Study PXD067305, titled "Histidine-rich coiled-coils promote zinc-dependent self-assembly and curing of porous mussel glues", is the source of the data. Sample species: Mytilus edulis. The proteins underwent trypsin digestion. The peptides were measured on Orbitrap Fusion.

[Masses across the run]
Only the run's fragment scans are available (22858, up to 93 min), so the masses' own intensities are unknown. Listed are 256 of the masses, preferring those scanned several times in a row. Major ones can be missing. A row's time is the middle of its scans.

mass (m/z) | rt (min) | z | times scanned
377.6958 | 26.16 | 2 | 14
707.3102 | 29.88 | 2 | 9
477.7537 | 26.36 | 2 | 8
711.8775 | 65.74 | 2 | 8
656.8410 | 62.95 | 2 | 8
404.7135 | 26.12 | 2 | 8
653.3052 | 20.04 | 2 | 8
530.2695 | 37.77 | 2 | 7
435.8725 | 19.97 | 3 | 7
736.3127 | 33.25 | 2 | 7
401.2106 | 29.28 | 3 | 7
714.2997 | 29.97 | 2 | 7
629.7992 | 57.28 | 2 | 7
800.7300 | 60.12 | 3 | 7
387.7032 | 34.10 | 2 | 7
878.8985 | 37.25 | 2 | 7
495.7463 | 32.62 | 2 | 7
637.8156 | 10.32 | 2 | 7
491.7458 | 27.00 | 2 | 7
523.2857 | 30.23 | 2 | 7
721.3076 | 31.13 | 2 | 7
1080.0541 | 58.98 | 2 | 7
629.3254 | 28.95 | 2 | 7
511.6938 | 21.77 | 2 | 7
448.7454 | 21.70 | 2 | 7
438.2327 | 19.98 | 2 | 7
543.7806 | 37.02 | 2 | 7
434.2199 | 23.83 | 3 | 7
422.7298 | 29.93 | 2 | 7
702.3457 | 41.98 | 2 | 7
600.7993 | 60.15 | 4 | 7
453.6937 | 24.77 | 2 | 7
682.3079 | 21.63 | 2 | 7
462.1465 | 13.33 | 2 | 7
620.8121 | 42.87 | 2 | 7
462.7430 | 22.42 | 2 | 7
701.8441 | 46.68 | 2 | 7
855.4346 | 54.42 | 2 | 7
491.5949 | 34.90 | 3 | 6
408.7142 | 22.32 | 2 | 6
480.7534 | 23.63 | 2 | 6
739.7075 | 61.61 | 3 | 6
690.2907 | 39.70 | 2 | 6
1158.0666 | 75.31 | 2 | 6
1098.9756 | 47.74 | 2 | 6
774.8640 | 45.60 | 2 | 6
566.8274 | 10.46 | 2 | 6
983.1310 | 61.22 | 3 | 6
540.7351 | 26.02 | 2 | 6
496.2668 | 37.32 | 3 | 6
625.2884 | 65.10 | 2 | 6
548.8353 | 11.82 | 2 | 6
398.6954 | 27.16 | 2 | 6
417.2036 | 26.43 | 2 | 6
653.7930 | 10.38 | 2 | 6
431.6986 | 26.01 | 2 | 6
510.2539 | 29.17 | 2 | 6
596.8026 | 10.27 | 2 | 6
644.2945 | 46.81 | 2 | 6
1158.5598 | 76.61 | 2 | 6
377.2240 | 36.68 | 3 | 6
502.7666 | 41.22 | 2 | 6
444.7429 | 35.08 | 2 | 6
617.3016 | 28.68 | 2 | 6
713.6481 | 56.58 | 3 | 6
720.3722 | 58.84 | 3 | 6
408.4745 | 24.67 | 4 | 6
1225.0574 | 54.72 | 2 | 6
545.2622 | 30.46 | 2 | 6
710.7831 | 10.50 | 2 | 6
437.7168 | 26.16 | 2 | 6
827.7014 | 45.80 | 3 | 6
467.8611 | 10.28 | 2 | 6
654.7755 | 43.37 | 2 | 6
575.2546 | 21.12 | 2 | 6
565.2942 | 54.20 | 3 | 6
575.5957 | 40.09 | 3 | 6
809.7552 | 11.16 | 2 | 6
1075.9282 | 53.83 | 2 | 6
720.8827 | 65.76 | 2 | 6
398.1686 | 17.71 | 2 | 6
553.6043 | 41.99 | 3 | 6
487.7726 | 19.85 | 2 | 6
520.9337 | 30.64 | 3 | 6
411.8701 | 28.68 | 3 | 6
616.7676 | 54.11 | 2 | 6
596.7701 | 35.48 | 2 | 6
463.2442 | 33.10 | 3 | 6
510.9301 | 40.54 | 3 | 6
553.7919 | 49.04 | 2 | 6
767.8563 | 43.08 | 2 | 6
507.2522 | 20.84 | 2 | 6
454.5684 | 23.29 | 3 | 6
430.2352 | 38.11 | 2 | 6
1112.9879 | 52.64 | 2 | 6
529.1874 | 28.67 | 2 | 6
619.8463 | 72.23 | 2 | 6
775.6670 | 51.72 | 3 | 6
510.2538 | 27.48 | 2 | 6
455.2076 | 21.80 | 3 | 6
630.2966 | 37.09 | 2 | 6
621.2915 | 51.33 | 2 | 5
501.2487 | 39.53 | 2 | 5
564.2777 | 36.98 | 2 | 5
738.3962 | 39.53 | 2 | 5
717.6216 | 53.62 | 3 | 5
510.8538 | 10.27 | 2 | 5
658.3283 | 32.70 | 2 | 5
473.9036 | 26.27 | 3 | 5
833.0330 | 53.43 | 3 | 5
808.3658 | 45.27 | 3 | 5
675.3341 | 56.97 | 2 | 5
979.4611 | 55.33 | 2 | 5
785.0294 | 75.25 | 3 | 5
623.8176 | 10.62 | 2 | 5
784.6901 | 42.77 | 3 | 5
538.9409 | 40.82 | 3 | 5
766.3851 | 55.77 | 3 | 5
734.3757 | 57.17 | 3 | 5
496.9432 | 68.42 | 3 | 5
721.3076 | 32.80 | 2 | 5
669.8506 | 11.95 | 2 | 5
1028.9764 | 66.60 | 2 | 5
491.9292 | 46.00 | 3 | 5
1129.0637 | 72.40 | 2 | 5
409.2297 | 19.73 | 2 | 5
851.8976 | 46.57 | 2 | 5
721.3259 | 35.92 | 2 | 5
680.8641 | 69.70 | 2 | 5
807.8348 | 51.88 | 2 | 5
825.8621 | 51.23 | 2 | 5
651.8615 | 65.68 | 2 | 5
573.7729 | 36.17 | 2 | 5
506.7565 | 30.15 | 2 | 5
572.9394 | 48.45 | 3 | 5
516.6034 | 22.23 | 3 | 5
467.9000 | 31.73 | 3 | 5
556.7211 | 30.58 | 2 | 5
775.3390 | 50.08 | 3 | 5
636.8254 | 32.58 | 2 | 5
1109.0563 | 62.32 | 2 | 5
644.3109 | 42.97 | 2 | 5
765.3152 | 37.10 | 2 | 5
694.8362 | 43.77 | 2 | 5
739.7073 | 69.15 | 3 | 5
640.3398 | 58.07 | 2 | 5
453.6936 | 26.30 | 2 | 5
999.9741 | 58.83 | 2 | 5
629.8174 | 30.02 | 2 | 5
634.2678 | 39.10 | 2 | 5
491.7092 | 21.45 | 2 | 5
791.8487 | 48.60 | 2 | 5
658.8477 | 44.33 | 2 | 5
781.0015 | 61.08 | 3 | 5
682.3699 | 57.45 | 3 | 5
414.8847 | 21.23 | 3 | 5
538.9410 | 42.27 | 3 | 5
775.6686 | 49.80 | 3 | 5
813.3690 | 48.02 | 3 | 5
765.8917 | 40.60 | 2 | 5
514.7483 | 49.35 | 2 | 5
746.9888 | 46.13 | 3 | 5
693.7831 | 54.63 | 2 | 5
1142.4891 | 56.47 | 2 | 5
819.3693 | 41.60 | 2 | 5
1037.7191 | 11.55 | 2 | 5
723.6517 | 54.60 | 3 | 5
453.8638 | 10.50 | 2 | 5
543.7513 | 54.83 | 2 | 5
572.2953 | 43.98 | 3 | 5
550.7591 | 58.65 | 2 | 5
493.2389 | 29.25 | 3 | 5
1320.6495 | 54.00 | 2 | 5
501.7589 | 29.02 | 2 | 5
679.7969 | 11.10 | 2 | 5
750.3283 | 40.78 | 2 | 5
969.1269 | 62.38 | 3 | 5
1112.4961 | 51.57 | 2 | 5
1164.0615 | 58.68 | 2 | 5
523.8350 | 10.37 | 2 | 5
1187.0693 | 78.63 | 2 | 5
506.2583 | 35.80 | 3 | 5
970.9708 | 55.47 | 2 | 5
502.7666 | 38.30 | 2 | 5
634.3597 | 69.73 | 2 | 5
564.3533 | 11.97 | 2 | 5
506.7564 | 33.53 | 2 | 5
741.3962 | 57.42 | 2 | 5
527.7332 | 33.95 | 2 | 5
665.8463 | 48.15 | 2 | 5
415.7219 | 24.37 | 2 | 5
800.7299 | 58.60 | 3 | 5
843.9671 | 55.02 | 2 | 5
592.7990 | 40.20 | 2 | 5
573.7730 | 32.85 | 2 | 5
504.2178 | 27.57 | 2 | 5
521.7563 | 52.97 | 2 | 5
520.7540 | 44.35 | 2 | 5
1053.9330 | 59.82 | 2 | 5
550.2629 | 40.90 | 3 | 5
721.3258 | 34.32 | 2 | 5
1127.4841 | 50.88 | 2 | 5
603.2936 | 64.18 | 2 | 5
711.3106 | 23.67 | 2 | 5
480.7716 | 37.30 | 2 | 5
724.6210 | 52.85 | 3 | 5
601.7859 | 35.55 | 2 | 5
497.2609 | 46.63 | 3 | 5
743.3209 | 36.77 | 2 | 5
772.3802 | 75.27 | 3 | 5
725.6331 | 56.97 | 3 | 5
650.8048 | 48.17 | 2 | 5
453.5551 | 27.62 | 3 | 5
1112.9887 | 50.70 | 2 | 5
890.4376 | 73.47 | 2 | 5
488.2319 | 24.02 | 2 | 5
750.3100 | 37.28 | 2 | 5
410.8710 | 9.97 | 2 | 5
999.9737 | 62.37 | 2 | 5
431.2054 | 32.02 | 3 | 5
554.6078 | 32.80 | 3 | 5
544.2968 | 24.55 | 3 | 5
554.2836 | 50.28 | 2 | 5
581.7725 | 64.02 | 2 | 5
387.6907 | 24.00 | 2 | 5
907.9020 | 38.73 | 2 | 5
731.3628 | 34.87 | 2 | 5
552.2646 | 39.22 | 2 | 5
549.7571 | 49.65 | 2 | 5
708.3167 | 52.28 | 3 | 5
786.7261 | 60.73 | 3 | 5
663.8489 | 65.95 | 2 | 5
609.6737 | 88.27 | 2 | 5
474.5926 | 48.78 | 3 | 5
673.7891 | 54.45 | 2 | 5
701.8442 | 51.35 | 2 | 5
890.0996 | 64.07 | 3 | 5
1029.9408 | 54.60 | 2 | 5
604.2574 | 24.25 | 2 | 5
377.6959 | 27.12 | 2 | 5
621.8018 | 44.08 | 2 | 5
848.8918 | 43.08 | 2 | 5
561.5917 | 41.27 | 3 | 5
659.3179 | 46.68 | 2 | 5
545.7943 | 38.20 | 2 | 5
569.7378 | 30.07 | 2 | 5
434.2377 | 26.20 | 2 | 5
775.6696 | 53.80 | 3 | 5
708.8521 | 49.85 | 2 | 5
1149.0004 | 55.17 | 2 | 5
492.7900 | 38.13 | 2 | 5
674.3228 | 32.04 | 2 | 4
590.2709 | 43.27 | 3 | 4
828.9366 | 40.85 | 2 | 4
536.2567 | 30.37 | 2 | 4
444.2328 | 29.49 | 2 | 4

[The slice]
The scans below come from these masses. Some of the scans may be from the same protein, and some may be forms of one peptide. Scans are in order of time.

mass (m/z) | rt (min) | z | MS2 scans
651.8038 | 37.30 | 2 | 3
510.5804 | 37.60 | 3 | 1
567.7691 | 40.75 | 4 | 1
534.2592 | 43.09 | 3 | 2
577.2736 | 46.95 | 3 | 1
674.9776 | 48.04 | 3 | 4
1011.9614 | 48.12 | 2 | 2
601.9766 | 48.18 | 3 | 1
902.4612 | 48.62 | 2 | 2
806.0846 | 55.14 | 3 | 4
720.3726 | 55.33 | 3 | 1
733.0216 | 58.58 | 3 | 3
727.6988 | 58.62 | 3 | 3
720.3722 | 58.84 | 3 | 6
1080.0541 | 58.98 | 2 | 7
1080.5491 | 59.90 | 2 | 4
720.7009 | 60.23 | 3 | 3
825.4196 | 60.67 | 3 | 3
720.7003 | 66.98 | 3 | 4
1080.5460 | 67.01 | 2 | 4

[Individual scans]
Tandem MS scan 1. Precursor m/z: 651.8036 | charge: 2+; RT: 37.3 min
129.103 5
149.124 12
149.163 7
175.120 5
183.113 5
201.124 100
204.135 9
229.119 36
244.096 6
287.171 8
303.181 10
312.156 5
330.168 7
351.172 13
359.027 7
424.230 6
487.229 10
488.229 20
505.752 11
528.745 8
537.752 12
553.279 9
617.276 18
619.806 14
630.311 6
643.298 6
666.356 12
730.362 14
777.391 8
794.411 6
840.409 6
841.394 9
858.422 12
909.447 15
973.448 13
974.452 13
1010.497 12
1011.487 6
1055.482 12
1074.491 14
Peak labels: y2 204.135; y3 351.172; y4 488.229; y5 617.276; y6 730.362; y7 858.422; y8 973.448; y8 2+ 487.229; y9 1074.491; y9 2+ 537.752; b2 229.119; b3 330.168; y1-H2O 129.103; y3-CH4SO 287.171; y4-CH4SO 424.230; y5-CH4SO 553.279; y7-H2O 840.409; y7-NH3 841.394; y8-CH4SO 909.447; y9-CH4SO 1010.497; y9-CH4SO 2+ 505.752; y9-H2O 2+ 528.745; b3-H2O 312.156; a2 201.124; precursor-CH4SO 2+ 619.806; precursor-NH3 2+ 643.298; internal DQ 244.096; y8 13C 974.452
Interpretation: DLTDQLEHM[+15.9949]GK (confidence 99%)
Source protein: Paramyosin (MEDL_24660, A0A8S3RM96)

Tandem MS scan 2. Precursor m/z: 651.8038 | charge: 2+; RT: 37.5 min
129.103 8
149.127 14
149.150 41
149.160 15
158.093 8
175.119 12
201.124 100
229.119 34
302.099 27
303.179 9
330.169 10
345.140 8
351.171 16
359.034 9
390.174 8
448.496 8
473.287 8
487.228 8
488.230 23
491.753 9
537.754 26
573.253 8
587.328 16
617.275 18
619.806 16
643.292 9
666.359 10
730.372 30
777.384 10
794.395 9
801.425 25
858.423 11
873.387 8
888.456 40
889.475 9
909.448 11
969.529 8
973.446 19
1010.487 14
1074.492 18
Same precursor as scan 1 and at about the same time. Shared peaks include that scan's y4, y5, y6, y7, y8, y8 2+, y9 and y9 2+.
Peak labels: y3 351.171; y4 488.230; y5 617.275; y6 730.372; y7 858.423; y8 973.446; y8 2+ 487.228; y9 1074.492; y9 2+ 537.754; b2 229.119; b3 330.169; b5 573.253; y1-H2O 129.103; y6-CH4SO 666.359; y8-CH4SO 909.448; a2 201.124; precursor-CH4SO 2+ 619.806; precursor-NH3 2+ 643.292; internal TDQ 345.140
Interpretation: DLTDQLEHM[+15.9949]GK (confidence 99%)
Source protein: Paramyosin (MEDL_24660, A0A8S3RM96)

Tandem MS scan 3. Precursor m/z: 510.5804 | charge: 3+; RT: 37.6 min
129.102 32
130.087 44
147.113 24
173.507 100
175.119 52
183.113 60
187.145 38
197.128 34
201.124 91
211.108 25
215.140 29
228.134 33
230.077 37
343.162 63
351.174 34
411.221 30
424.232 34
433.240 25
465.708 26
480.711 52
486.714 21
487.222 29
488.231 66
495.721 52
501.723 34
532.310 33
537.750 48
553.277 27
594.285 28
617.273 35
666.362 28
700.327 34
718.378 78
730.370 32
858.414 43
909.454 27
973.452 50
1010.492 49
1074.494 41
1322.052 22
Relative to scan 2, the neutral mass is about 227.13 Da heavier. Shared peaks include scan 2's y3, y4, y5, y7, y8, y8 2+, y9 and y9 2+.
Peak labels: y1 147.113; y3 351.174; y4 488.231; y5 617.273; y7 858.414; y8 973.452; y8 2+ 487.222; y9 1074.494; y9 2+ 537.750; y10 2+ 594.285; b2 228.134; b3 343.162; y1-H2O 129.102; y1-NH3 130.087; y4-CH4SO 424.232; y5-CH4SO 553.277; y6-CH4SO 666.362; y9-CH4SO 1010.492; b2-NH3 211.108
Interpretation: LNDLTDQLEHM[+15.9949]GK (confidence 99%)
Source protein: Paramyosin (MEDL_24660, A0A8S3RM96)

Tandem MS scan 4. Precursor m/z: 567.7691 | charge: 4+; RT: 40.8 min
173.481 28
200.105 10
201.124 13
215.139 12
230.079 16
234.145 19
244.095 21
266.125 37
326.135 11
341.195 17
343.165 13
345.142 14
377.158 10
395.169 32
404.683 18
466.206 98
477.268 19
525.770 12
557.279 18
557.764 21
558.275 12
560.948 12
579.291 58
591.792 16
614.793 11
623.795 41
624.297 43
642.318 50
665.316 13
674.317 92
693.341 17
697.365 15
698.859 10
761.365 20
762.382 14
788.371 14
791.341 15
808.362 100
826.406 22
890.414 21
Peak labels: y2 234.145; y4 477.268; y6 761.365; y7 890.414; y10 2+ 623.795; y11 2+ 674.317; y13 2+ 788.371; b2 266.125; b3 395.169; b4 466.206; b5 579.291; b6 693.341; b7 808.362; b7 2+ 404.683; y6-CH4SO 697.365; y7-CH4SO 826.406; y9-H2O 2+ 557.279; y9-NH3 2+ 557.764; y10-CH4SO 2+ 591.792; y10-H2O 2+ 614.793; y11-CH4SO 2+ 642.318; y11-H2O 2+ 665.316; b3-H2O 377.158; b7-NH3 791.341; internal LT 215.139; internal ND 230.079; internal DQ 244.095; internal LND 343.165; internal TDQ 345.142; y10 2+ 13C 624.297
Interpretation: HQEALNDLTDQLEHM[+15.9949]GK[+58.0055]SK (confidence 70%); none of these (confidence 30%)
Source protein: Paramyosin (MEDL_24660, A0A8S3RM96), if the peptide is right

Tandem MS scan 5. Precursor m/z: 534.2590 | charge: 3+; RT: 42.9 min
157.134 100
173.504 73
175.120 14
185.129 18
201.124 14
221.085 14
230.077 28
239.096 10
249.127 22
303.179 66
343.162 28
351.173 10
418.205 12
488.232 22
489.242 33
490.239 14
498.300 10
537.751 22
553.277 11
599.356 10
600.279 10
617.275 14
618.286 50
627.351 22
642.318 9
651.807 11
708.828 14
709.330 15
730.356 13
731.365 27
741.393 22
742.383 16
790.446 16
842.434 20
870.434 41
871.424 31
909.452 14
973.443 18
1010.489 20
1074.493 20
Compared with scan 3, this peptide measures about 71.04 Da heavier. The peaks in common include that scan's y3, y4, y5, y8, y9 and y9 2+.
Peak labels: y3 351.173; y4 488.232; y5 617.275; y6 730.356; y8 973.443; y9 1074.493; y9 2+ 537.751; y11 2+ 651.807; y12 2+ 708.828; b2 185.129; b8 871.424; y5-CH4SO 553.277; y8-CH4SO 909.452; a2 157.134; internal LND 343.162; y12 2+ 13C 709.330
Interpretation: ALNDLTDQLEHM[+15.9949]GK (confidence 99%)
Source protein: Paramyosin (MEDL_24660, A0A8S3RM96)

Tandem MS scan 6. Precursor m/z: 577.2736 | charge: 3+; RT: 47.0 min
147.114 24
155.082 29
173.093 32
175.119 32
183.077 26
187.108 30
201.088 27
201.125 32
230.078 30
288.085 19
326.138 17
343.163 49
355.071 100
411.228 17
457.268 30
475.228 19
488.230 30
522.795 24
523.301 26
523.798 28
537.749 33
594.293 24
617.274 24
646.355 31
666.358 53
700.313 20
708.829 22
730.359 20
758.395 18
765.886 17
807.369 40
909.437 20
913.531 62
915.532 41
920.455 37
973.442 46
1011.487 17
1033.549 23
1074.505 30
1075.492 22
Relative to scan 5, the neutral mass is about 129.04 Da heavier. The peaks in common include that scan's y4, y5, y6, y8, y9 2+ and y12 2+.
Peak labels: y1 147.114; y4 488.230; y5 617.274; y6 730.359; y8 973.442; y9 2+ 537.749; y10 2+ 594.293; y12 2+ 708.829; b2 201.088; y2-NH3 187.108; y6-CH4SO 666.358; y12-NH3 2+ 700.313; b2-H2O 183.077; a2 173.093; internal LND 343.163
Interpretation: EALNDLTDQLEHM[+15.9949]GK (confidence 99%)
Source protein: Paramyosin (MEDL_24660, A0A8S3RM96)

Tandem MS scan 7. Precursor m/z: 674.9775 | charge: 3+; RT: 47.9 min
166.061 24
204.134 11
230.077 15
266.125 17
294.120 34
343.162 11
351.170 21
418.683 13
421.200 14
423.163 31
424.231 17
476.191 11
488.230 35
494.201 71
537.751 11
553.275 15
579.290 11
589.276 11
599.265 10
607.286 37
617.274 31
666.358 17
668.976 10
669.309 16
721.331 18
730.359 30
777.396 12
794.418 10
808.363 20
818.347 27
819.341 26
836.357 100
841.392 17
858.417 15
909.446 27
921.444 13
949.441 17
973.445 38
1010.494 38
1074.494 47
Relative to scan 6, this peptide measures about 293.11 Da heavier. The peaks in common include scan 6's y4, y5, y6, y8 and y9 2+. Shifted by that mass: scan 6's b2 to 494.201 (b4 here).
Peak labels: y2 204.134; y3 351.170; y4 488.230; y5 617.274; y6 730.359; y7 858.417; y8 973.445; y9 1074.494; y9 2+ 537.751; b1 166.061; b2 294.120; b3 423.163; b4 494.201; b5 607.286; b6 721.331; b7 836.357; b7 2+ 418.683; b8 949.441; y4-CH4SO 424.231; y5-CH4SO 553.275; y5-H2O 599.265; y6-CH4SO 666.358; y7-CH4SO 794.418; y7-NH3 841.392; y7-NH3 2+ 421.200; y8-CH4SO 909.446; y9-CH4SO 1010.494; b4-H2O 476.191; b5-H2O 589.276; b7-H2O 818.347; a2 266.125; a5 579.290; a7 808.363; a8 921.444; precursor-H2O 3+ 668.976; precursor-NH3 3+ 669.309; internal ND 230.077; internal LND 343.162
Interpretation: [+27.9949]-HQEALNDLTDQLEHM[+15.9949]GK (confidence 90%)
Source protein: Paramyosin (MEDL_24660, A0A8S3RM96)

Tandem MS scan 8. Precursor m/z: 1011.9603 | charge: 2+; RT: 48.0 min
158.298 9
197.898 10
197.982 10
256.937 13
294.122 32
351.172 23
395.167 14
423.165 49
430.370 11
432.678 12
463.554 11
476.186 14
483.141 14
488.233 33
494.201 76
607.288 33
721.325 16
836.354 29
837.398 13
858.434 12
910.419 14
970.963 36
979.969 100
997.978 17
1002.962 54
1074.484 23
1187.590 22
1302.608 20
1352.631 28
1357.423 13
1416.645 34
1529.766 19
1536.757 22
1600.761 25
The same neutral mass as scan 7, at another charge and at about the same time. Shared peaks include that scan's b4, b5, b6, b7, y3, y4, y7 and y9.
Peak labels: y3 351.172; y4 488.233; y7 858.434; y9 1074.484; y10 1187.590; y11 1302.608; y12 1416.645; y13 1529.766; y14 1600.761; b2 294.122; b3 423.165; b4 494.201; b5 607.288; b6 721.325; b7 836.354; b15 2+ 910.419; b4-H2O 476.186; a3 395.167; precursor-CH4SO 2+ 979.969; precursor-H2O 2+ 1002.962
Interpretation: [+27.9949]-HQEALNDLTDQLEHM[+15.9949]GK (confidence 90%)
Source protein: Paramyosin (MEDL_24660, A0A8S3RM96)

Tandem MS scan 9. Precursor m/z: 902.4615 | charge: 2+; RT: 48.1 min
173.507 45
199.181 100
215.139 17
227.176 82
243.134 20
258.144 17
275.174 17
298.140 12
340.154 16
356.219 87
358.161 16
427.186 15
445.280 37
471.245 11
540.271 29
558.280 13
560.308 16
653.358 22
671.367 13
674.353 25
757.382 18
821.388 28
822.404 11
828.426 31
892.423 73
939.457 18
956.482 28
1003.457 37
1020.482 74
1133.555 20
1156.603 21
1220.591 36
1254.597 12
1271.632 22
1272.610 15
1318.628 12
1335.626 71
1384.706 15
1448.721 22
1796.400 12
Peak labels: y2 275.174; y4 445.280; y5 560.308; y6 674.353; y7 821.388; y8 892.423; y9 1020.482; y10 1133.555; y11 1220.591; y12 1335.626; y13 1448.721; b2 227.176; b3 356.219; b6 671.367; y2-NH3 258.144; y8-CH4SO 828.426; y9-CH4SO 956.482; y9-NH3 1003.457; y10-H2O 2+ 558.280; y11-CH4SO 1156.603; y12-CH4SO 1271.632; y13-CH4SO 1384.706; b6-H2O 653.358; a2 199.181; internal IE-CO 215.139; internal IE 243.134; internal EID-H2O 340.154; internal EID 358.161; internal IEID 471.245
Interpretation: IIEIDSLQAM[+15.9949]NDGLQK (confidence 99%)
Source protein: Paramyosin (MEDL_24660, A0A8S3RM96)

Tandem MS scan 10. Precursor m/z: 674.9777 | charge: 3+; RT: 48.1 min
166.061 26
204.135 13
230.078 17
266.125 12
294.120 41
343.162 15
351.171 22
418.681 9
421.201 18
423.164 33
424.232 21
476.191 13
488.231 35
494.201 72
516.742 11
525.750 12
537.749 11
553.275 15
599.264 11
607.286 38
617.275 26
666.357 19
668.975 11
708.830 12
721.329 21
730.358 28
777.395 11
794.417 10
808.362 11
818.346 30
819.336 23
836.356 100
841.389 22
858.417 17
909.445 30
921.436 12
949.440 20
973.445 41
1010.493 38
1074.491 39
The same precursor as scan 7 and at about the same time. Recurring here: scan 7's y3, y4, y5, y6, y7, y8, y9 and y9 2+.
Peak labels: y2 204.135; y3 351.171; y4 488.231; y5 617.275; y6 730.358; y7 858.417; y8 973.445; y9 1074.491; y9 2+ 537.749; y12 2+ 708.830; b1 166.061; b2 294.120; b3 423.164; b4 494.201; b5 607.286; b6 721.329; b7 836.356; b7 2+ 418.681; b8 949.440; b9 2+ 525.750; y4-CH4SO 424.232; y5-CH4SO 553.275; y5-H2O 599.264; y6-CH4SO 666.357; y7-CH4SO 794.417; y7-NH3 841.389; y7-NH3 2+ 421.201; y8-CH4SO 909.445; y9-CH4SO 1010.493; b4-H2O 476.191; b7-H2O 818.346; b7-NH3 819.336; b9-H2O 2+ 516.742; a2 266.125; a7 808.362; precursor-H2O 3+ 668.975; internal ND 230.078; internal LND 343.162
Interpretation: [+27.9949]-HQEALNDLTDQLEHM[+15.9949]GK (confidence 90%)
Source protein: Paramyosin (MEDL_24660, A0A8S3RM96)

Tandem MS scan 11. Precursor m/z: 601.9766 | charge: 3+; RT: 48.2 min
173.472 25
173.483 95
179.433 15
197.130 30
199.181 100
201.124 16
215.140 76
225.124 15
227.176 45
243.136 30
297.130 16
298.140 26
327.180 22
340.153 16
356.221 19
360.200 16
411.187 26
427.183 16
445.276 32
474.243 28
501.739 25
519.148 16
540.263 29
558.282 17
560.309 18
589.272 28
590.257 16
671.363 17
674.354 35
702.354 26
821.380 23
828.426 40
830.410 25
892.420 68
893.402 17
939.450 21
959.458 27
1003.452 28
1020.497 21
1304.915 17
The same neutral mass as scan 9, in a different charge state and at about the same time. Recurring here: that scan's b3, b6, y4, y5, y6, y7, y8 and y9.
Peak labels: y4 445.276; y5 560.309; y6 674.354; y7 821.380; y7 2+ 411.187; y8 892.420; y9 1020.497; b2 227.176; b3 356.221; b6 671.363; y8-CH4SO 828.426; y9-NH3 1003.452; y9-H2O 2+ 501.739; y10-H2O 2+ 558.282; a2 199.181; internal SL 201.124; internal IE-CO 215.140; internal IE-H2O 225.124; internal IE 243.136
Interpretation: IIEIDSLQAM[+15.9949]NDGLQK (confidence 99%)
Source protein: Paramyosin (MEDL_24660, A0A8S3RM96)

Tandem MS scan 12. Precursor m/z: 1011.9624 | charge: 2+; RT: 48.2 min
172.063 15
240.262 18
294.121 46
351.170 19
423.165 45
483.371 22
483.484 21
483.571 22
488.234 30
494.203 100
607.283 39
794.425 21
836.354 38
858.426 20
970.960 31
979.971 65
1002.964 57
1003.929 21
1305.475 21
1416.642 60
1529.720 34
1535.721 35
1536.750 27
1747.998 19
Same neutral mass as scan 7, in a different charge state and at about the same time. Shared peaks include that scan's b2, b3, b4, b5, b7, y3, y4 and y7.
Peak labels: y3 351.170; y4 488.234; y7 858.426; y12 1416.642; y13 1529.720; b2 294.121; b3 423.165; b4 494.203; b5 607.283; b7 836.354; b13 1535.721; precursor-CH4SO 2+ 979.971; precursor-H2O 2+ 1002.964
Interpretation: [+27.9949]-HQEALNDLTDQLEHM[+15.9949]GK (confidence 90%)
Source protein: Paramyosin (MEDL_24660, A0A8S3RM96)

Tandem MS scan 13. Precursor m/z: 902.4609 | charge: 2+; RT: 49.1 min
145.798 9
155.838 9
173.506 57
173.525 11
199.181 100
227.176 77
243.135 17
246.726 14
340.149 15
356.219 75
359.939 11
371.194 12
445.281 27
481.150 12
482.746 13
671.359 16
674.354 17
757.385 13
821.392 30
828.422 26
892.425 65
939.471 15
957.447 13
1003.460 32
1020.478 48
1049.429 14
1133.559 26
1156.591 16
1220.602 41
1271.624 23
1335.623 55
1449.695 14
Same neutral mass as scan 11, at another charge. The peaks in common include scan 11's b2, b3, b6, y4, y6, y7, y8 and y9.
Peak labels: y4 445.281; y6 674.354; y7 821.392; y8 892.425; y9 1020.478; y10 1133.559; y11 1220.602; y12 1335.623; b2 227.176; b3 356.219; b6 671.359; y7-CH4SO 757.385; y8-CH4SO 828.422; y9-NH3 1003.460; y12-CH4SO 1271.624; a2 199.181; internal IE 243.135
Interpretation: IIEIDSLQAM[+15.9949]NDGLQK (confidence 99%)
Source protein: Paramyosin (MEDL_24660, A0A8S3RM96)

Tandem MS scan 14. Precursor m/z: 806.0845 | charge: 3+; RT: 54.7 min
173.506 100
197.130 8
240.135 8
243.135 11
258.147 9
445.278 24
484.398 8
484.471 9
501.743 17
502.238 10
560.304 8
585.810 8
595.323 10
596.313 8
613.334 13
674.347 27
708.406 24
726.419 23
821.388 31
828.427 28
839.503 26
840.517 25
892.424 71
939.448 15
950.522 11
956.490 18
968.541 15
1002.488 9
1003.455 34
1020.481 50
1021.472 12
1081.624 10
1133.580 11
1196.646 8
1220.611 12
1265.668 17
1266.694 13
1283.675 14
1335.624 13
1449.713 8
Relative to scan 9, the neutral mass is about 612.32 Da heavier. Shared peaks include that scan's y5, y6, y7, y8, y9, y10, y11 and y12. Moved by the same mass: scan 9's b2 to 839.503 (b7 here), b3 to 968.541 (b8 here), b6 to 1283.675 (b11 here).
Peak labels: y4 445.278; y5 560.304; y6 674.347; y7 821.388; y8 892.424; y9 1020.481; y10 1133.580; y11 1220.611; y12 1335.624; b2 258.147; b5 613.334; b6 726.419; b7 839.503; b8 968.541; b9 1081.624; b10 1196.646; b11 1283.675; y8-CH4SO 828.427; y9-NH3 1003.455; y9-H2O 2+ 501.743; y9-NH3 2+ 502.238; b2-H2O 240.135; b5-H2O 595.323; b5-NH3 596.313; b6-H2O 708.406; b8-H2O 950.522; b11-H2O 1265.668; internal IE 243.135
Interpretation: EKNQLIIEIDSLQAM[+15.9949]NDGLQK (confidence 99%)
Source protein: Paramyosin (MEDL_24660, A0A8S3RM96)

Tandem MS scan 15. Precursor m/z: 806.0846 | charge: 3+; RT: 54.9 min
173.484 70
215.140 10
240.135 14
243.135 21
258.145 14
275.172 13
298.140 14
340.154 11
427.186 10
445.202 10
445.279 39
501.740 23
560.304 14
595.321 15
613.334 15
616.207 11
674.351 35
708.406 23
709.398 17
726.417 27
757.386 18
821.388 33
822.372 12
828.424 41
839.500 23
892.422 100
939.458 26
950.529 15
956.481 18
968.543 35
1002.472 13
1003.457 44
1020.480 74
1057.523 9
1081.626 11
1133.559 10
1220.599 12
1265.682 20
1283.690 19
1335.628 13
The same precursor as scan 14 and at about the same time. The peaks in common include scan 14's y5, y6, y7, y8, y9, y10, y11 and y12.
Peak labels: y2 275.172; y4 445.279; y5 560.304; y6 674.351; y7 821.388; y8 892.422; y9 1020.480; y10 1133.559; y11 1220.599; y12 1335.628; b2 258.145; b5 613.334; b6 726.417; b7 839.500; b8 968.543; b9 1081.626; b11 1283.690; y7-CH4SO 757.386; y8-CH4SO 828.424; y9-CH4SO 956.481; y9-H2O 1002.472; y9-NH3 1003.457; y9-H2O 2+ 501.740; b2-H2O 240.135; b5-H2O 595.321; b6-H2O 708.406; b6-NH3 709.398; b8-H2O 950.529; b11-H2O 1265.682; internal IE-CO 215.140; internal IE 243.135
Interpretation: EKNQLIIEIDSLQAM[+15.9949]NDGLQK (confidence 99%)
Source protein: Paramyosin (MEDL_24660, A0A8S3RM96)

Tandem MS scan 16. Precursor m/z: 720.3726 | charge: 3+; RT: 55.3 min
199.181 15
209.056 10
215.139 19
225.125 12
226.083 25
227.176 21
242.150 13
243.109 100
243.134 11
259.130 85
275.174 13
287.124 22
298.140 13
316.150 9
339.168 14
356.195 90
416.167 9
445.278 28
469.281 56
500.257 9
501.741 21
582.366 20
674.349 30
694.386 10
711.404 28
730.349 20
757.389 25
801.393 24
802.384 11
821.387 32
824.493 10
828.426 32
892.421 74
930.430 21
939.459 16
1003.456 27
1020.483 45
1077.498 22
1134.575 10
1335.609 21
Against scan 14, this peptide measures about 257.14 Da lighter. The peaks in common include that scan's y4, y6, y7, y8, y9 and y12. Shifted by that mass: that scan's b5 to 356.195 (b3 here), b6 to 469.281 (b4 here), b7 to 582.366 (b5 here), b8 to 711.404 (b6 here), b9 to 824.493 (b7 here).
Peak labels: y2 275.174; y4 445.278; y6 674.349; y7 821.387; y8 892.421; y9 1020.483; y12 1335.609; b2 243.109; b3 356.195; b4 469.281; b5 582.366; b6 711.404; b7 824.493; y7-CH4SO 757.389; y8-CH4SO 828.426; y9-NH3 1003.456; y9-H2O 2+ 501.741; b2-NH3 226.083; b3-NH3 339.168; b6-NH3 694.386; internal LI-CO 199.181; internal IE-CO 215.139; internal IE-H2O 225.125; internal LI 227.176; internal QL 242.150; internal IE 243.134; internal IDS-H2O 298.140; internal IDS 316.150
Interpretation: NQLIIEIDSLQAM[+15.9949]NDGLQK (confidence 99%)
Source protein: Paramyosin (MEDL_24660, A0A8S3RM96)

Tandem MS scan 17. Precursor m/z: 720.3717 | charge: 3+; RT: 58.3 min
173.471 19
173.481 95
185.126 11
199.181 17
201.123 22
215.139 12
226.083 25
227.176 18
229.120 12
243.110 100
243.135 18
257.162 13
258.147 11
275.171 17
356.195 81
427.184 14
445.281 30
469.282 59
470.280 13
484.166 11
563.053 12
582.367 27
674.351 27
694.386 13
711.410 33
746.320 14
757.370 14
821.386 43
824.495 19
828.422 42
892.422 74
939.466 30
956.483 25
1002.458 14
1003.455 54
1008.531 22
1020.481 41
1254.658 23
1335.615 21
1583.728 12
The same precursor as scan 16, but 3 min later. Recurring here: that scan's b7, y2, y4, y6, y7, y8, y9 and y12.
Peak labels: y2 275.171; y4 445.281; y6 674.351; y7 821.386; y8 892.422; y9 1020.481; y12 1335.615; b2 243.110; b3 356.195; b4 469.282; b5 582.367; b6 711.410; b7 824.495; y2-H2O 257.162; y2-NH3 258.147; y8-CH4SO 828.422; y9-CH4SO 956.483; y9-H2O 1002.458; y9-NH3 1003.455; b2-NH3 226.083; b6-NH3 694.386; b9-H2O 1008.531; internal LI-CO 199.181; internal SL 201.123; internal IE-CO 215.139; internal LI 227.176; internal ID 229.120; internal IE 243.135
Interpretation: NQLIIEIDSLQAM[+15.9949]NDGLQK (confidence 99%)
Source protein: Paramyosin (MEDL_24660, A0A8S3RM96)

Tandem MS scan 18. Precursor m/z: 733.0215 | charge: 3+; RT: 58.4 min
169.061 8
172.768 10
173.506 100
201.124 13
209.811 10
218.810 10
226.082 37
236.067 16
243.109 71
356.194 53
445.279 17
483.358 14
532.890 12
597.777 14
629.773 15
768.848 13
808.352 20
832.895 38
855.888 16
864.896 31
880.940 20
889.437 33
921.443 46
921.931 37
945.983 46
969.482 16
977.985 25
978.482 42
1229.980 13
Peak labels: y4 445.279; y11 2+ 629.773; y14 2+ 808.352; y15 2+ 864.896; y16 2+ 921.443; y17 2+ 977.985; b2 243.109; b3 356.194; y11-CH4SO 2+ 597.777; y15-CH4SO 2+ 832.895; y15-H2O 2+ 855.888; y16-CH4SO 2+ 889.437; y17-CH4SO 2+ 945.983; b2-NH3 226.082; internal SL 201.124; y17 2+ 13C 978.482
Interpretation: NQLIIEIDSLQAM[+15.9949]NDGLQK with a calcium ion in place of two protons (+37.947 Da) (unlocalised) (confidence 40%); none of these (confidence 60%)
Source protein: Paramyosin (MEDL_24660, A0A8S3RM96), if the peptide is right

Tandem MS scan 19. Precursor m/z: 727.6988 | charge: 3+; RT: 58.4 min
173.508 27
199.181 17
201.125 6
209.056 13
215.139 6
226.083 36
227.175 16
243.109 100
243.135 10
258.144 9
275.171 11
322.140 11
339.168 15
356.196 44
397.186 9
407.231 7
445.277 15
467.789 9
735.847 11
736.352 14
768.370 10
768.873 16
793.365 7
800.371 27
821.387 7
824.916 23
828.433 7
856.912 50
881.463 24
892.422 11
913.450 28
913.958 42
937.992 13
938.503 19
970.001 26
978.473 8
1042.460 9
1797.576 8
Against scan 16, the neutral mass is about 21.98 Da heavier. Recurring here: that scan's b2, b3, y2, y4, y7 and y8.
Peak labels: y2 275.171; y4 445.277; y7 821.387; y8 892.422; y13 2+ 735.847; y14 2+ 800.371; y15 2+ 856.912; y16 2+ 913.450; y17 2+ 970.001; b2 243.109; b3 356.196; y2-NH3 258.144; y14-CH4SO 2+ 768.370; y15-CH4SO 2+ 824.916; y17-CH4SO 2+ 937.992; b2-NH3 226.083; b3-NH3 339.168; internal LI-CO 199.181; internal SL 201.125; internal IE-CO 215.139; internal LI 227.175; internal IE 243.135; y13 2+ 13C 736.352; y14-CH4SO 2+ 13C 768.873; y16 2+ 13C 913.958
Interpretation: NQLIIEIDSLQAM[+15.9949]NDGLQK with a sodium ion in place of a proton (+21.982 Da); the site is not settled (confidence 90%)
Source protein: Paramyosin (MEDL_24660, A0A8S3RM96)

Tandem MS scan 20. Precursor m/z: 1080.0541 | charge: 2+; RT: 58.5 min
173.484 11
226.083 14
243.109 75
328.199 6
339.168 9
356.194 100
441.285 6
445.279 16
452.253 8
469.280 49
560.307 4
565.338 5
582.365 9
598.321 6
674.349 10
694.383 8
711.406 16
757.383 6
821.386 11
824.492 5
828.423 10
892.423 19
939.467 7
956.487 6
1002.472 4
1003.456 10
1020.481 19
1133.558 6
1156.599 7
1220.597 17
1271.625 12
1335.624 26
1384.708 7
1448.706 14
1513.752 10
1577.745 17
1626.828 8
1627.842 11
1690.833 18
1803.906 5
The same neutral mass as scan 17, in a different charge state and at about the same time. The peaks in common include that scan's b6, b7, y4, y6, y7, y8, y9 and y12.
Peak labels: y4 445.279; y5 560.307; y6 674.349; y7 821.386; y8 892.423; y9 1020.481; y10 1133.558; y11 1220.597; y12 1335.624; y13 1448.706; y14 1577.745; y15 1690.833; y16 1803.906; b2 243.109; b3 356.194; b4 469.280; b5 582.365; b6 711.406; b7 824.492; y7-CH4SO 757.383; y8-CH4SO 828.423; y9-CH4SO 956.487; y9-H2O 1002.472; y9-NH3 1003.456; y11-CH4SO 1156.599; y12-CH4SO 1271.625; y13-CH4SO 1384.708; y14-CH4SO 1513.752; y15-CH4SO 1626.828; b2-NH3 226.083; b3-NH3 339.168; b4-NH3 452.253; b5-NH3 565.338; b6-NH3 694.383; a3 328.199; a4 441.285; y15-CH4SO 13C 1627.842
Interpretation: NQLIIEIDSLQAM[+15.9949]NDGLQK (confidence 99%)
Source protein: Paramyosin (MEDL_24660, A0A8S3RM96)

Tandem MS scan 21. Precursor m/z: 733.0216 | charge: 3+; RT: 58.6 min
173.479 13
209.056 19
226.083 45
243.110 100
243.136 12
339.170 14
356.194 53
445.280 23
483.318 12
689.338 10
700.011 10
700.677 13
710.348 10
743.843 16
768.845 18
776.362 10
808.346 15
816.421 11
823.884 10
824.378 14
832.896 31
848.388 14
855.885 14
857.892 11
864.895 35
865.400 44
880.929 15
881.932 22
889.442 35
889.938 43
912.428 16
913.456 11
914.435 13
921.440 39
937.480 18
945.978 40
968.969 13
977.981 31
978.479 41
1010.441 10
Peak labels: y4 445.280; y14 2+ 808.346; y15 2+ 864.895; y16 2+ 921.440; y17 2+ 977.981; b2 243.110; b3 356.194; y15-CH4SO 2+ 832.896; y15-H2O 2+ 855.885; y16-CH4SO 2+ 889.442; y16-H2O 2+ 912.428; y17-CH4SO 2+ 945.978; y17-H2O 2+ 968.969; b2-NH3 226.083; b3-NH3 339.170; internal IE 243.136; y15 2+ 13C 865.400; y16-CH4SO 2+ 13C 889.938; y17 2+ 13C 978.479
Interpretation: NQLIIEIDSLQAM[+15.9949]NDGLQK + a calcium ion in place of two protons (+37.947 Da) (site open) (confidence 40%); none of these (confidence 60%)
Source protein: Paramyosin (MEDL_24660, A0A8S3RM96), if the peptide is right

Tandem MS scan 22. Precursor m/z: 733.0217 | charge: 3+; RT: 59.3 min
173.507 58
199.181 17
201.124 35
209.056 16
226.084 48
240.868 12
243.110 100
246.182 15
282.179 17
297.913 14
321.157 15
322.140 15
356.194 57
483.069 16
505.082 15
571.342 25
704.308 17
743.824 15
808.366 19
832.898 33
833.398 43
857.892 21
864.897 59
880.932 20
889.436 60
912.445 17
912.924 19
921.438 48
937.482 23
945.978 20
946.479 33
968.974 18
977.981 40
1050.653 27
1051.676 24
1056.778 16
Peak labels: y15 2+ 864.897; y16 2+ 921.438; y17 2+ 977.981; b2 243.110; b3 356.194; y15-CH4SO 2+ 832.898; y16-CH4SO 2+ 889.436; y16-NH3 2+ 912.924; y17-CH4SO 2+ 945.978; y17-H2O 2+ 968.974; b2-NH3 226.084; internal SL 201.124; y15-CH4SO 2+ 13C 833.398; y17-CH4SO 2+ 13C 946.479
Interpretation: NQLIIEIDSLQAM[+15.9949]NDGLQK + a calcium ion in place of two protons (+37.947 Da) (site open) (confidence 40%); none of these (confidence 60%)
Source protein: Paramyosin (MEDL_24660, A0A8S3RM96), if the peptide is right

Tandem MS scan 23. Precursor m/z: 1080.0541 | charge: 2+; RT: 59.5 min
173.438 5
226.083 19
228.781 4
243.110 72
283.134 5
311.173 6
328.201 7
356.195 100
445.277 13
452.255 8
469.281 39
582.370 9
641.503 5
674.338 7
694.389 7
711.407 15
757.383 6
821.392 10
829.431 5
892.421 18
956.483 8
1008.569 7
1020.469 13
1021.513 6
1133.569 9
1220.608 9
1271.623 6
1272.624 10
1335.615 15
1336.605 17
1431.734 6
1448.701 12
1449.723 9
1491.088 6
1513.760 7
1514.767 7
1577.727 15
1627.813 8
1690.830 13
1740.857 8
Same precursor as scan 20. Shared peaks include that scan's y8, y9, y10, y11, y12, y13, y14 and y15.
Peak labels: y4 445.277; y6 674.338; y7 821.392; y8 892.421; y9 1020.469; y10 1133.569; y11 1220.608; y12 1335.615; y13 1448.701; y14 1577.727; y15 1690.830; b2 243.110; b3 356.195; b4 469.281; b5 582.370; b6 711.407; y7-CH4SO 757.383; y9-CH4SO 956.483; y12-CH4SO 1271.623; y14-CH4SO 1513.760; b2-NH3 226.083; b4-NH3 452.255; b6-NH3 694.389; a3 328.201; y14-CH4SO 13C 1514.767
Interpretation: NQLIIEIDSLQAM[+15.9949]NDGLQK (confidence 99%)
Source protein: Paramyosin (MEDL_24660, A0A8S3RM96)

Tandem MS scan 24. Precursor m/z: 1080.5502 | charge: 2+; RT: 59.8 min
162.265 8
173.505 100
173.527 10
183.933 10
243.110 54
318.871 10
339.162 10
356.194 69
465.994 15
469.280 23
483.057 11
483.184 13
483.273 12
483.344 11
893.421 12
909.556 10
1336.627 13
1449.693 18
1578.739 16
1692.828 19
Compared with scan 16, the neutral mass is about 0.99 Da heavier. Recurring here: scan 16's b2, b3 and b4. Shifted by that mass: scan 16's y12 to 1336.627.
Peak labels: y12 1336.627; y13 1449.693; y14 1578.739; b2 243.110; b3 356.194; b4 469.280; b3-NH3 339.162
Interpretation: NQLIIEIDSLQAM[+15.9949]N[+0.9840]DGLQK (confidence 50%); NQLIIEIDSLQAM[+15.9949]NDGLQ[+0.9840]K (confidence 30%); NQLIIEIDSLQ[+0.9840]AM[+15.9949]NDGLQK (confidence 5%); none of these (confidence 15%)
Source protein: Paramyosin (MEDL_24660, A0A8S3RM96)

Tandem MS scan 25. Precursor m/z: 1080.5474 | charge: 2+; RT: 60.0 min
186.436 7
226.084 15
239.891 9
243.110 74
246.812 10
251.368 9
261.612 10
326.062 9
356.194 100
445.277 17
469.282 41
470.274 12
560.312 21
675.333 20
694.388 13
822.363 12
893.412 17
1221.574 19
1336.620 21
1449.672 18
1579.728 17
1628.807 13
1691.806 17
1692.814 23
Compared with scan 16, the neutral mass is about 0.98 Da heavier. Recurring here: that scan's b2, b3, b4 and y4. Moved by the same mass: scan 16's y6 to 675.333, y7 to 822.363, y8 to 893.412, y12 to 1336.620.
Peak labels: y4 445.277; y5 560.312; y6 675.333; y7 822.363; y8 893.412; y11 1221.574; y12 1336.620; y13 1449.672; y15 1691.806; b2 243.110; b3 356.194; b4 469.282; b2-NH3 226.084; b6-NH3 694.388; y15 13C 1692.814
Interpretation: NQLIIEIDSLQAM[+15.9949]N[+0.9840]DGLQK (confidence 98%)
Source protein: Paramyosin (MEDL_24660, A0A8S3RM96)

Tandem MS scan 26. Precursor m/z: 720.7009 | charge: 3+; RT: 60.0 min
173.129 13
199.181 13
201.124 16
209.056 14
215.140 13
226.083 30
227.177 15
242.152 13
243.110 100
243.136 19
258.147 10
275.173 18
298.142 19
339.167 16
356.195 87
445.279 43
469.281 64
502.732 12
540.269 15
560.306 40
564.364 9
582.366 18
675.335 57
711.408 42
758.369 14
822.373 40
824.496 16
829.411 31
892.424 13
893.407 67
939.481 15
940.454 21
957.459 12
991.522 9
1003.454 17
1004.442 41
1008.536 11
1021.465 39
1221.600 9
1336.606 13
Same neutral mass as scan 25, at another charge and at about the same time. Shared peaks include scan 25's b4, y4, y5, y6, y7, y8, y11 and y12.
Peak labels: y2 275.173; y4 445.279; y5 560.306; y6 675.335; y7 822.373; y8 893.407; y9 1021.465; y11 1221.600; y12 1336.606; b2 243.110; b3 356.195; b4 469.281; b5 582.366; b6 711.408; b7 824.496; y2-NH3 258.147; y7-CH4SO 758.369; y8-CH4SO 829.411; y9-H2O 1003.454; y9-NH3 1004.442; y9-NH3 2+ 502.732; b2-NH3 226.083; b3-NH3 339.167; b9-H2O 1008.536; internal SL-CO 173.129; internal LI-CO 199.181; internal SL 201.124; internal IE-CO 215.140; internal LI 227.177; internal QL 242.152; internal IE 243.136
Interpretation: NQLIIEIDSLQAM[+15.9949]N[+0.9840]DGLQK (confidence 99%)
Source protein: Paramyosin (MEDL_24660, A0A8S3RM96)

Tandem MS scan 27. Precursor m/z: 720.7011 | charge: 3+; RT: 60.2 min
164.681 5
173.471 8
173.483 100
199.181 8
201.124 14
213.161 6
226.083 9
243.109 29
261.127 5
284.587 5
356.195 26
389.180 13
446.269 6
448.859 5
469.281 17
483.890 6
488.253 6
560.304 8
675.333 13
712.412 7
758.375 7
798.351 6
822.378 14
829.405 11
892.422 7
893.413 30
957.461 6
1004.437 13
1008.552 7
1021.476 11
Same precursor as scan 26 and at about the same time. The peaks in common include scan 26's b2, b3, b4, y5, y6, y7, y8 and y9.
Peak labels: y5 560.304; y6 675.333; y7 822.378; y8 893.413; y9 1021.476; b2 243.109; b3 356.195; b4 469.281; y7-CH4SO 758.375; y8-CH4SO 829.405; y9-NH3 1004.437; b2-NH3 226.083; b9-H2O 1008.552; internal SL 201.124
Interpretation: NQLIIEIDSLQAM[+15.9949]N[+0.9840]DGLQK (confidence 55%); NQLIIEIDSLQAM[+15.9949]NDGLQ[+0.9840]K (confidence 30%); none of these (confidence 15%)
Source protein: Paramyosin (MEDL_24660, A0A8S3RM96)

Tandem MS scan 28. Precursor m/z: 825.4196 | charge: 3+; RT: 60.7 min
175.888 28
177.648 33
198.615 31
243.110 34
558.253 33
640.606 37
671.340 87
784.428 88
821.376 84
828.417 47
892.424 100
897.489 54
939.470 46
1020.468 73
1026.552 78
Peak labels: y7 821.376; y8 892.424; y9 1020.468; b4 558.253; b5 671.340; b6 784.428; b7 897.489; b8 1026.552; internal NQ 243.110
Interpretation: EK[+58.0055]NQLIIEIDSLQAM[+15.9949]NDGLQK (confidence 35%); none of these (confidence 65%)
Source protein: Paramyosin (MEDL_24660, A0A8S3RM96), if the peptide is right

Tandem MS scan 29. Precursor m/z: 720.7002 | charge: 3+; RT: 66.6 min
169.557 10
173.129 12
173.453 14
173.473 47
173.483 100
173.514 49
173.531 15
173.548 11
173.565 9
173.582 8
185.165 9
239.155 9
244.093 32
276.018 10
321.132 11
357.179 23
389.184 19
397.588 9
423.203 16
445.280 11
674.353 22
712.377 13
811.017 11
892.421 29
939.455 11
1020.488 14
Peak labels: y4 445.280; y6 674.353; y8 892.421; y9 1020.488; b2 244.093; b3 357.179; b6 712.377
Interpretation: N[+0.9840]QLIIEIDSLQAM[+15.9949]NDGLQK (confidence 50%); NQ[+0.9840]LIIEIDSLQAM[+15.9949]NDGLQK (confidence 40%)
Source protein: Paramyosin (MEDL_24660, A0A8S3RM96)

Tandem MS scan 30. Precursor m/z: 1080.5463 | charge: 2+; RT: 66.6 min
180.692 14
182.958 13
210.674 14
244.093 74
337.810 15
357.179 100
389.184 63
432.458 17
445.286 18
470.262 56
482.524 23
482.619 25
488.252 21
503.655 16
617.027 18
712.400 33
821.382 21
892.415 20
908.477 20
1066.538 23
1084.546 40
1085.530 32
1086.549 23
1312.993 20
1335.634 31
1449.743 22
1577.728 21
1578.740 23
Relative to scan 16, the neutral mass is about 0.98 Da heavier. Recurring here: that scan's y4, y7, y8 and y12. Moved by the same mass: that scan's b2 to 244.093, b3 to 357.179, b4 to 470.262, b6 to 712.400.
Peak labels: y4 445.286; y7 821.382; y8 892.415; y12 1335.634; y14 1577.728; b2 244.093; b3 357.179; b4 470.262; b6 712.400; y14 13C 1578.740
Interpretation: N[+0.9840]QLIIEIDSLQAM[+15.9949]NDGLQK (confidence 60%); NQ[+0.9840]LIIEIDSLQAM[+15.9949]NDGLQK (confidence 35%)
Source protein: Paramyosin (MEDL_24660, A0A8S3RM96)

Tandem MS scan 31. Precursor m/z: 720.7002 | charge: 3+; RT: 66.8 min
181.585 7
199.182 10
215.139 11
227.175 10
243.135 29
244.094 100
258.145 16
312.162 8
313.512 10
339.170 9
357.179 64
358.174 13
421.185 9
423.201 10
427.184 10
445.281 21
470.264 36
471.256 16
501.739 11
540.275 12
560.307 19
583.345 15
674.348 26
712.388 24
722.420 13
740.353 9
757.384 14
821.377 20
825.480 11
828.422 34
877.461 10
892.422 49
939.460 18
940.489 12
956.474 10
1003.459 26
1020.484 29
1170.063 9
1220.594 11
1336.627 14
Relative to scan 16, this peptide measures about 0.98 Da heavier. Shared peaks include scan 16's y4, y6, y7, y8 and y9. Moved by the same mass: that scan's b2 to 244.094, b3 to 357.179, b4 to 470.264, b5 to 583.345, b6 to 712.388.
Peak labels: y4 445.281; y5 560.307; y6 674.348; y7 821.377; y8 892.422; y9 1020.484; y11 1220.594; b2 244.094; b3 357.179; b4 470.264; b5 583.345; b6 712.388; b7 825.480; b8 940.489; y2-NH3 258.145; y7-CH4SO 757.384; y8-CH4SO 828.422; y9-NH3 1003.459; y9-H2O 2+ 501.739; b3-H2O 339.170; internal LI-CO 199.182; internal IE-CO 215.139; internal LI 227.175; internal IE 243.135
Interpretation: N[+0.9840]QLIIEIDSLQAM[+15.9949]NDGLQK (confidence 65%); NQ[+0.9840]LIIEIDSLQAM[+15.9949]NDGLQK (confidence 35%)
Source protein: Paramyosin (MEDL_24660, A0A8S3RM96)

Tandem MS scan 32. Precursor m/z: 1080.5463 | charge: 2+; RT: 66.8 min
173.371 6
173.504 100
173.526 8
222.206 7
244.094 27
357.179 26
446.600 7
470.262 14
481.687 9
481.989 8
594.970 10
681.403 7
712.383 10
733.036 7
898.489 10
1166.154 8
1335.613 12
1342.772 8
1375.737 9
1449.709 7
Compared with scan 16, the neutral mass is about 0.98 Da heavier. Recurring here: scan 16's y12. Shifted by that mass: scan 16's b2 to 244.094, b3 to 357.179, b4 to 470.262, b6 to 712.383.
Peak labels: y12 1335.613; b2 244.094; b3 357.179; b4 470.262; b6 712.383
Interpretation: N[+0.9840]QLIIEIDSLQAM[+15.9949]NDGLQK (confidence 65%); NQ[+0.9840]LIIEIDSLQAM[+15.9949]NDGLQK (confidence 25%)
Source protein: Paramyosin (MEDL_24660, A0A8S3RM96)

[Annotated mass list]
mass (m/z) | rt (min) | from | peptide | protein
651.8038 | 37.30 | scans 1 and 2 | DLTDQLEHM[+15.9949]GK | Paramyosin (A0A8S3RM96)
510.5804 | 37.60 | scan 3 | LNDLTDQLEHM[+15.9949]GK | Paramyosin (A0A8S3RM96)
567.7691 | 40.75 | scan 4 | HQEALNDLTDQLEHM[+15.9949]GK[+58.0055]SK (uncertain) | Paramyosin (A0A8S3RM96), if the peptide is right
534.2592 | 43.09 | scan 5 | ALNDLTDQLEHM[+15.9949]GK | Paramyosin (A0A8S3RM96)
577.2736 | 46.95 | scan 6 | EALNDLTDQLEHM[+15.9949]GK | Paramyosin (A0A8S3RM96)
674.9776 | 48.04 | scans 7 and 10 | [+27.9949]-HQEALNDLTDQLEHM[+15.9949]GK | Paramyosin (A0A8S3RM96)
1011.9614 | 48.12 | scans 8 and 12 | [+27.9949]-HQEALNDLTDQLEHM[+15.9949]GK | Paramyosin (A0A8S3RM96)
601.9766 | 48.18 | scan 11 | IIEIDSLQAM[+15.9949]NDGLQK | Paramyosin (A0A8S3RM96)
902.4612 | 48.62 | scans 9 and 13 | IIEIDSLQAM[+15.9949]NDGLQK | Paramyosin (A0A8S3RM96)
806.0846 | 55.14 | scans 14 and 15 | EKNQLIIEIDSLQAM[+15.9949]NDGLQK | Paramyosin (A0A8S3RM96)
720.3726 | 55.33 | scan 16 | NQLIIEIDSLQAM[+15.9949]NDGLQK | Paramyosin (A0A8S3RM96)
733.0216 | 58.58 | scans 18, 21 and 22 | NQLIIEIDSLQAM[+15.9949]NDGLQK with a calcium ion in place of two protons (+37.947 Da) (unlocalised) (only a guess) | Paramyosin (A0A8S3RM96), if the peptide is right
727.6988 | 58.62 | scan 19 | NQLIIEIDSLQAM[+15.9949]NDGLQK plus a sodium ion in place of a proton (+21.982 Da), site not determined | Paramyosin (A0A8S3RM96)
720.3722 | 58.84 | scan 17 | NQLIIEIDSLQAM[+15.9949]NDGLQK | Paramyosin (A0A8S3RM96)
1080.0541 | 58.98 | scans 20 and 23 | NQLIIEIDSLQAM[+15.9949]NDGLQK | Paramyosin (A0A8S3RM96)
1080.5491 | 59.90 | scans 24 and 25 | NQLIIEIDSLQAM[+15.9949]N[+0.9840]DGLQK | Paramyosin (A0A8S3RM96)
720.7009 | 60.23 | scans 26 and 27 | NQLIIEIDSLQAM[+15.9949]N[+0.9840]DGLQK | Paramyosin (A0A8S3RM96)
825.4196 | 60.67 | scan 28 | EK[+58.0055]NQLIIEIDSLQAM[+15.9949]NDGLQK (only a guess) | Paramyosin (A0A8S3RM96), if the peptide is right
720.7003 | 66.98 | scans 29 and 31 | N[+0.9840]QLIIEIDSLQAM[+15.9949]NDGLQK (site uncertain) | Paramyosin (A0A8S3RM96)
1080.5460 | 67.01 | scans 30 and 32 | N[+0.9840]QLIIEIDSLQAM[+15.9949]NDGLQK (site uncertain) | Paramyosin (A0A8S3RM96)

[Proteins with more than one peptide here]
- Scans 1, 2, 3, 5, 6, 7, 8, 9, 10, 11, 12, 13, 14, 15, 16, 17, 19, 20, 23, 24, 25, 26, 27, 29, 30, 31 and 32: 8 peptides of Paramyosin (MEDL_24660, A0A8S3RM96). These scans cover residues 122-138 and 146-166 of its 869 residues. Scans 4, 18, 21, 22 and 28 may belong here too.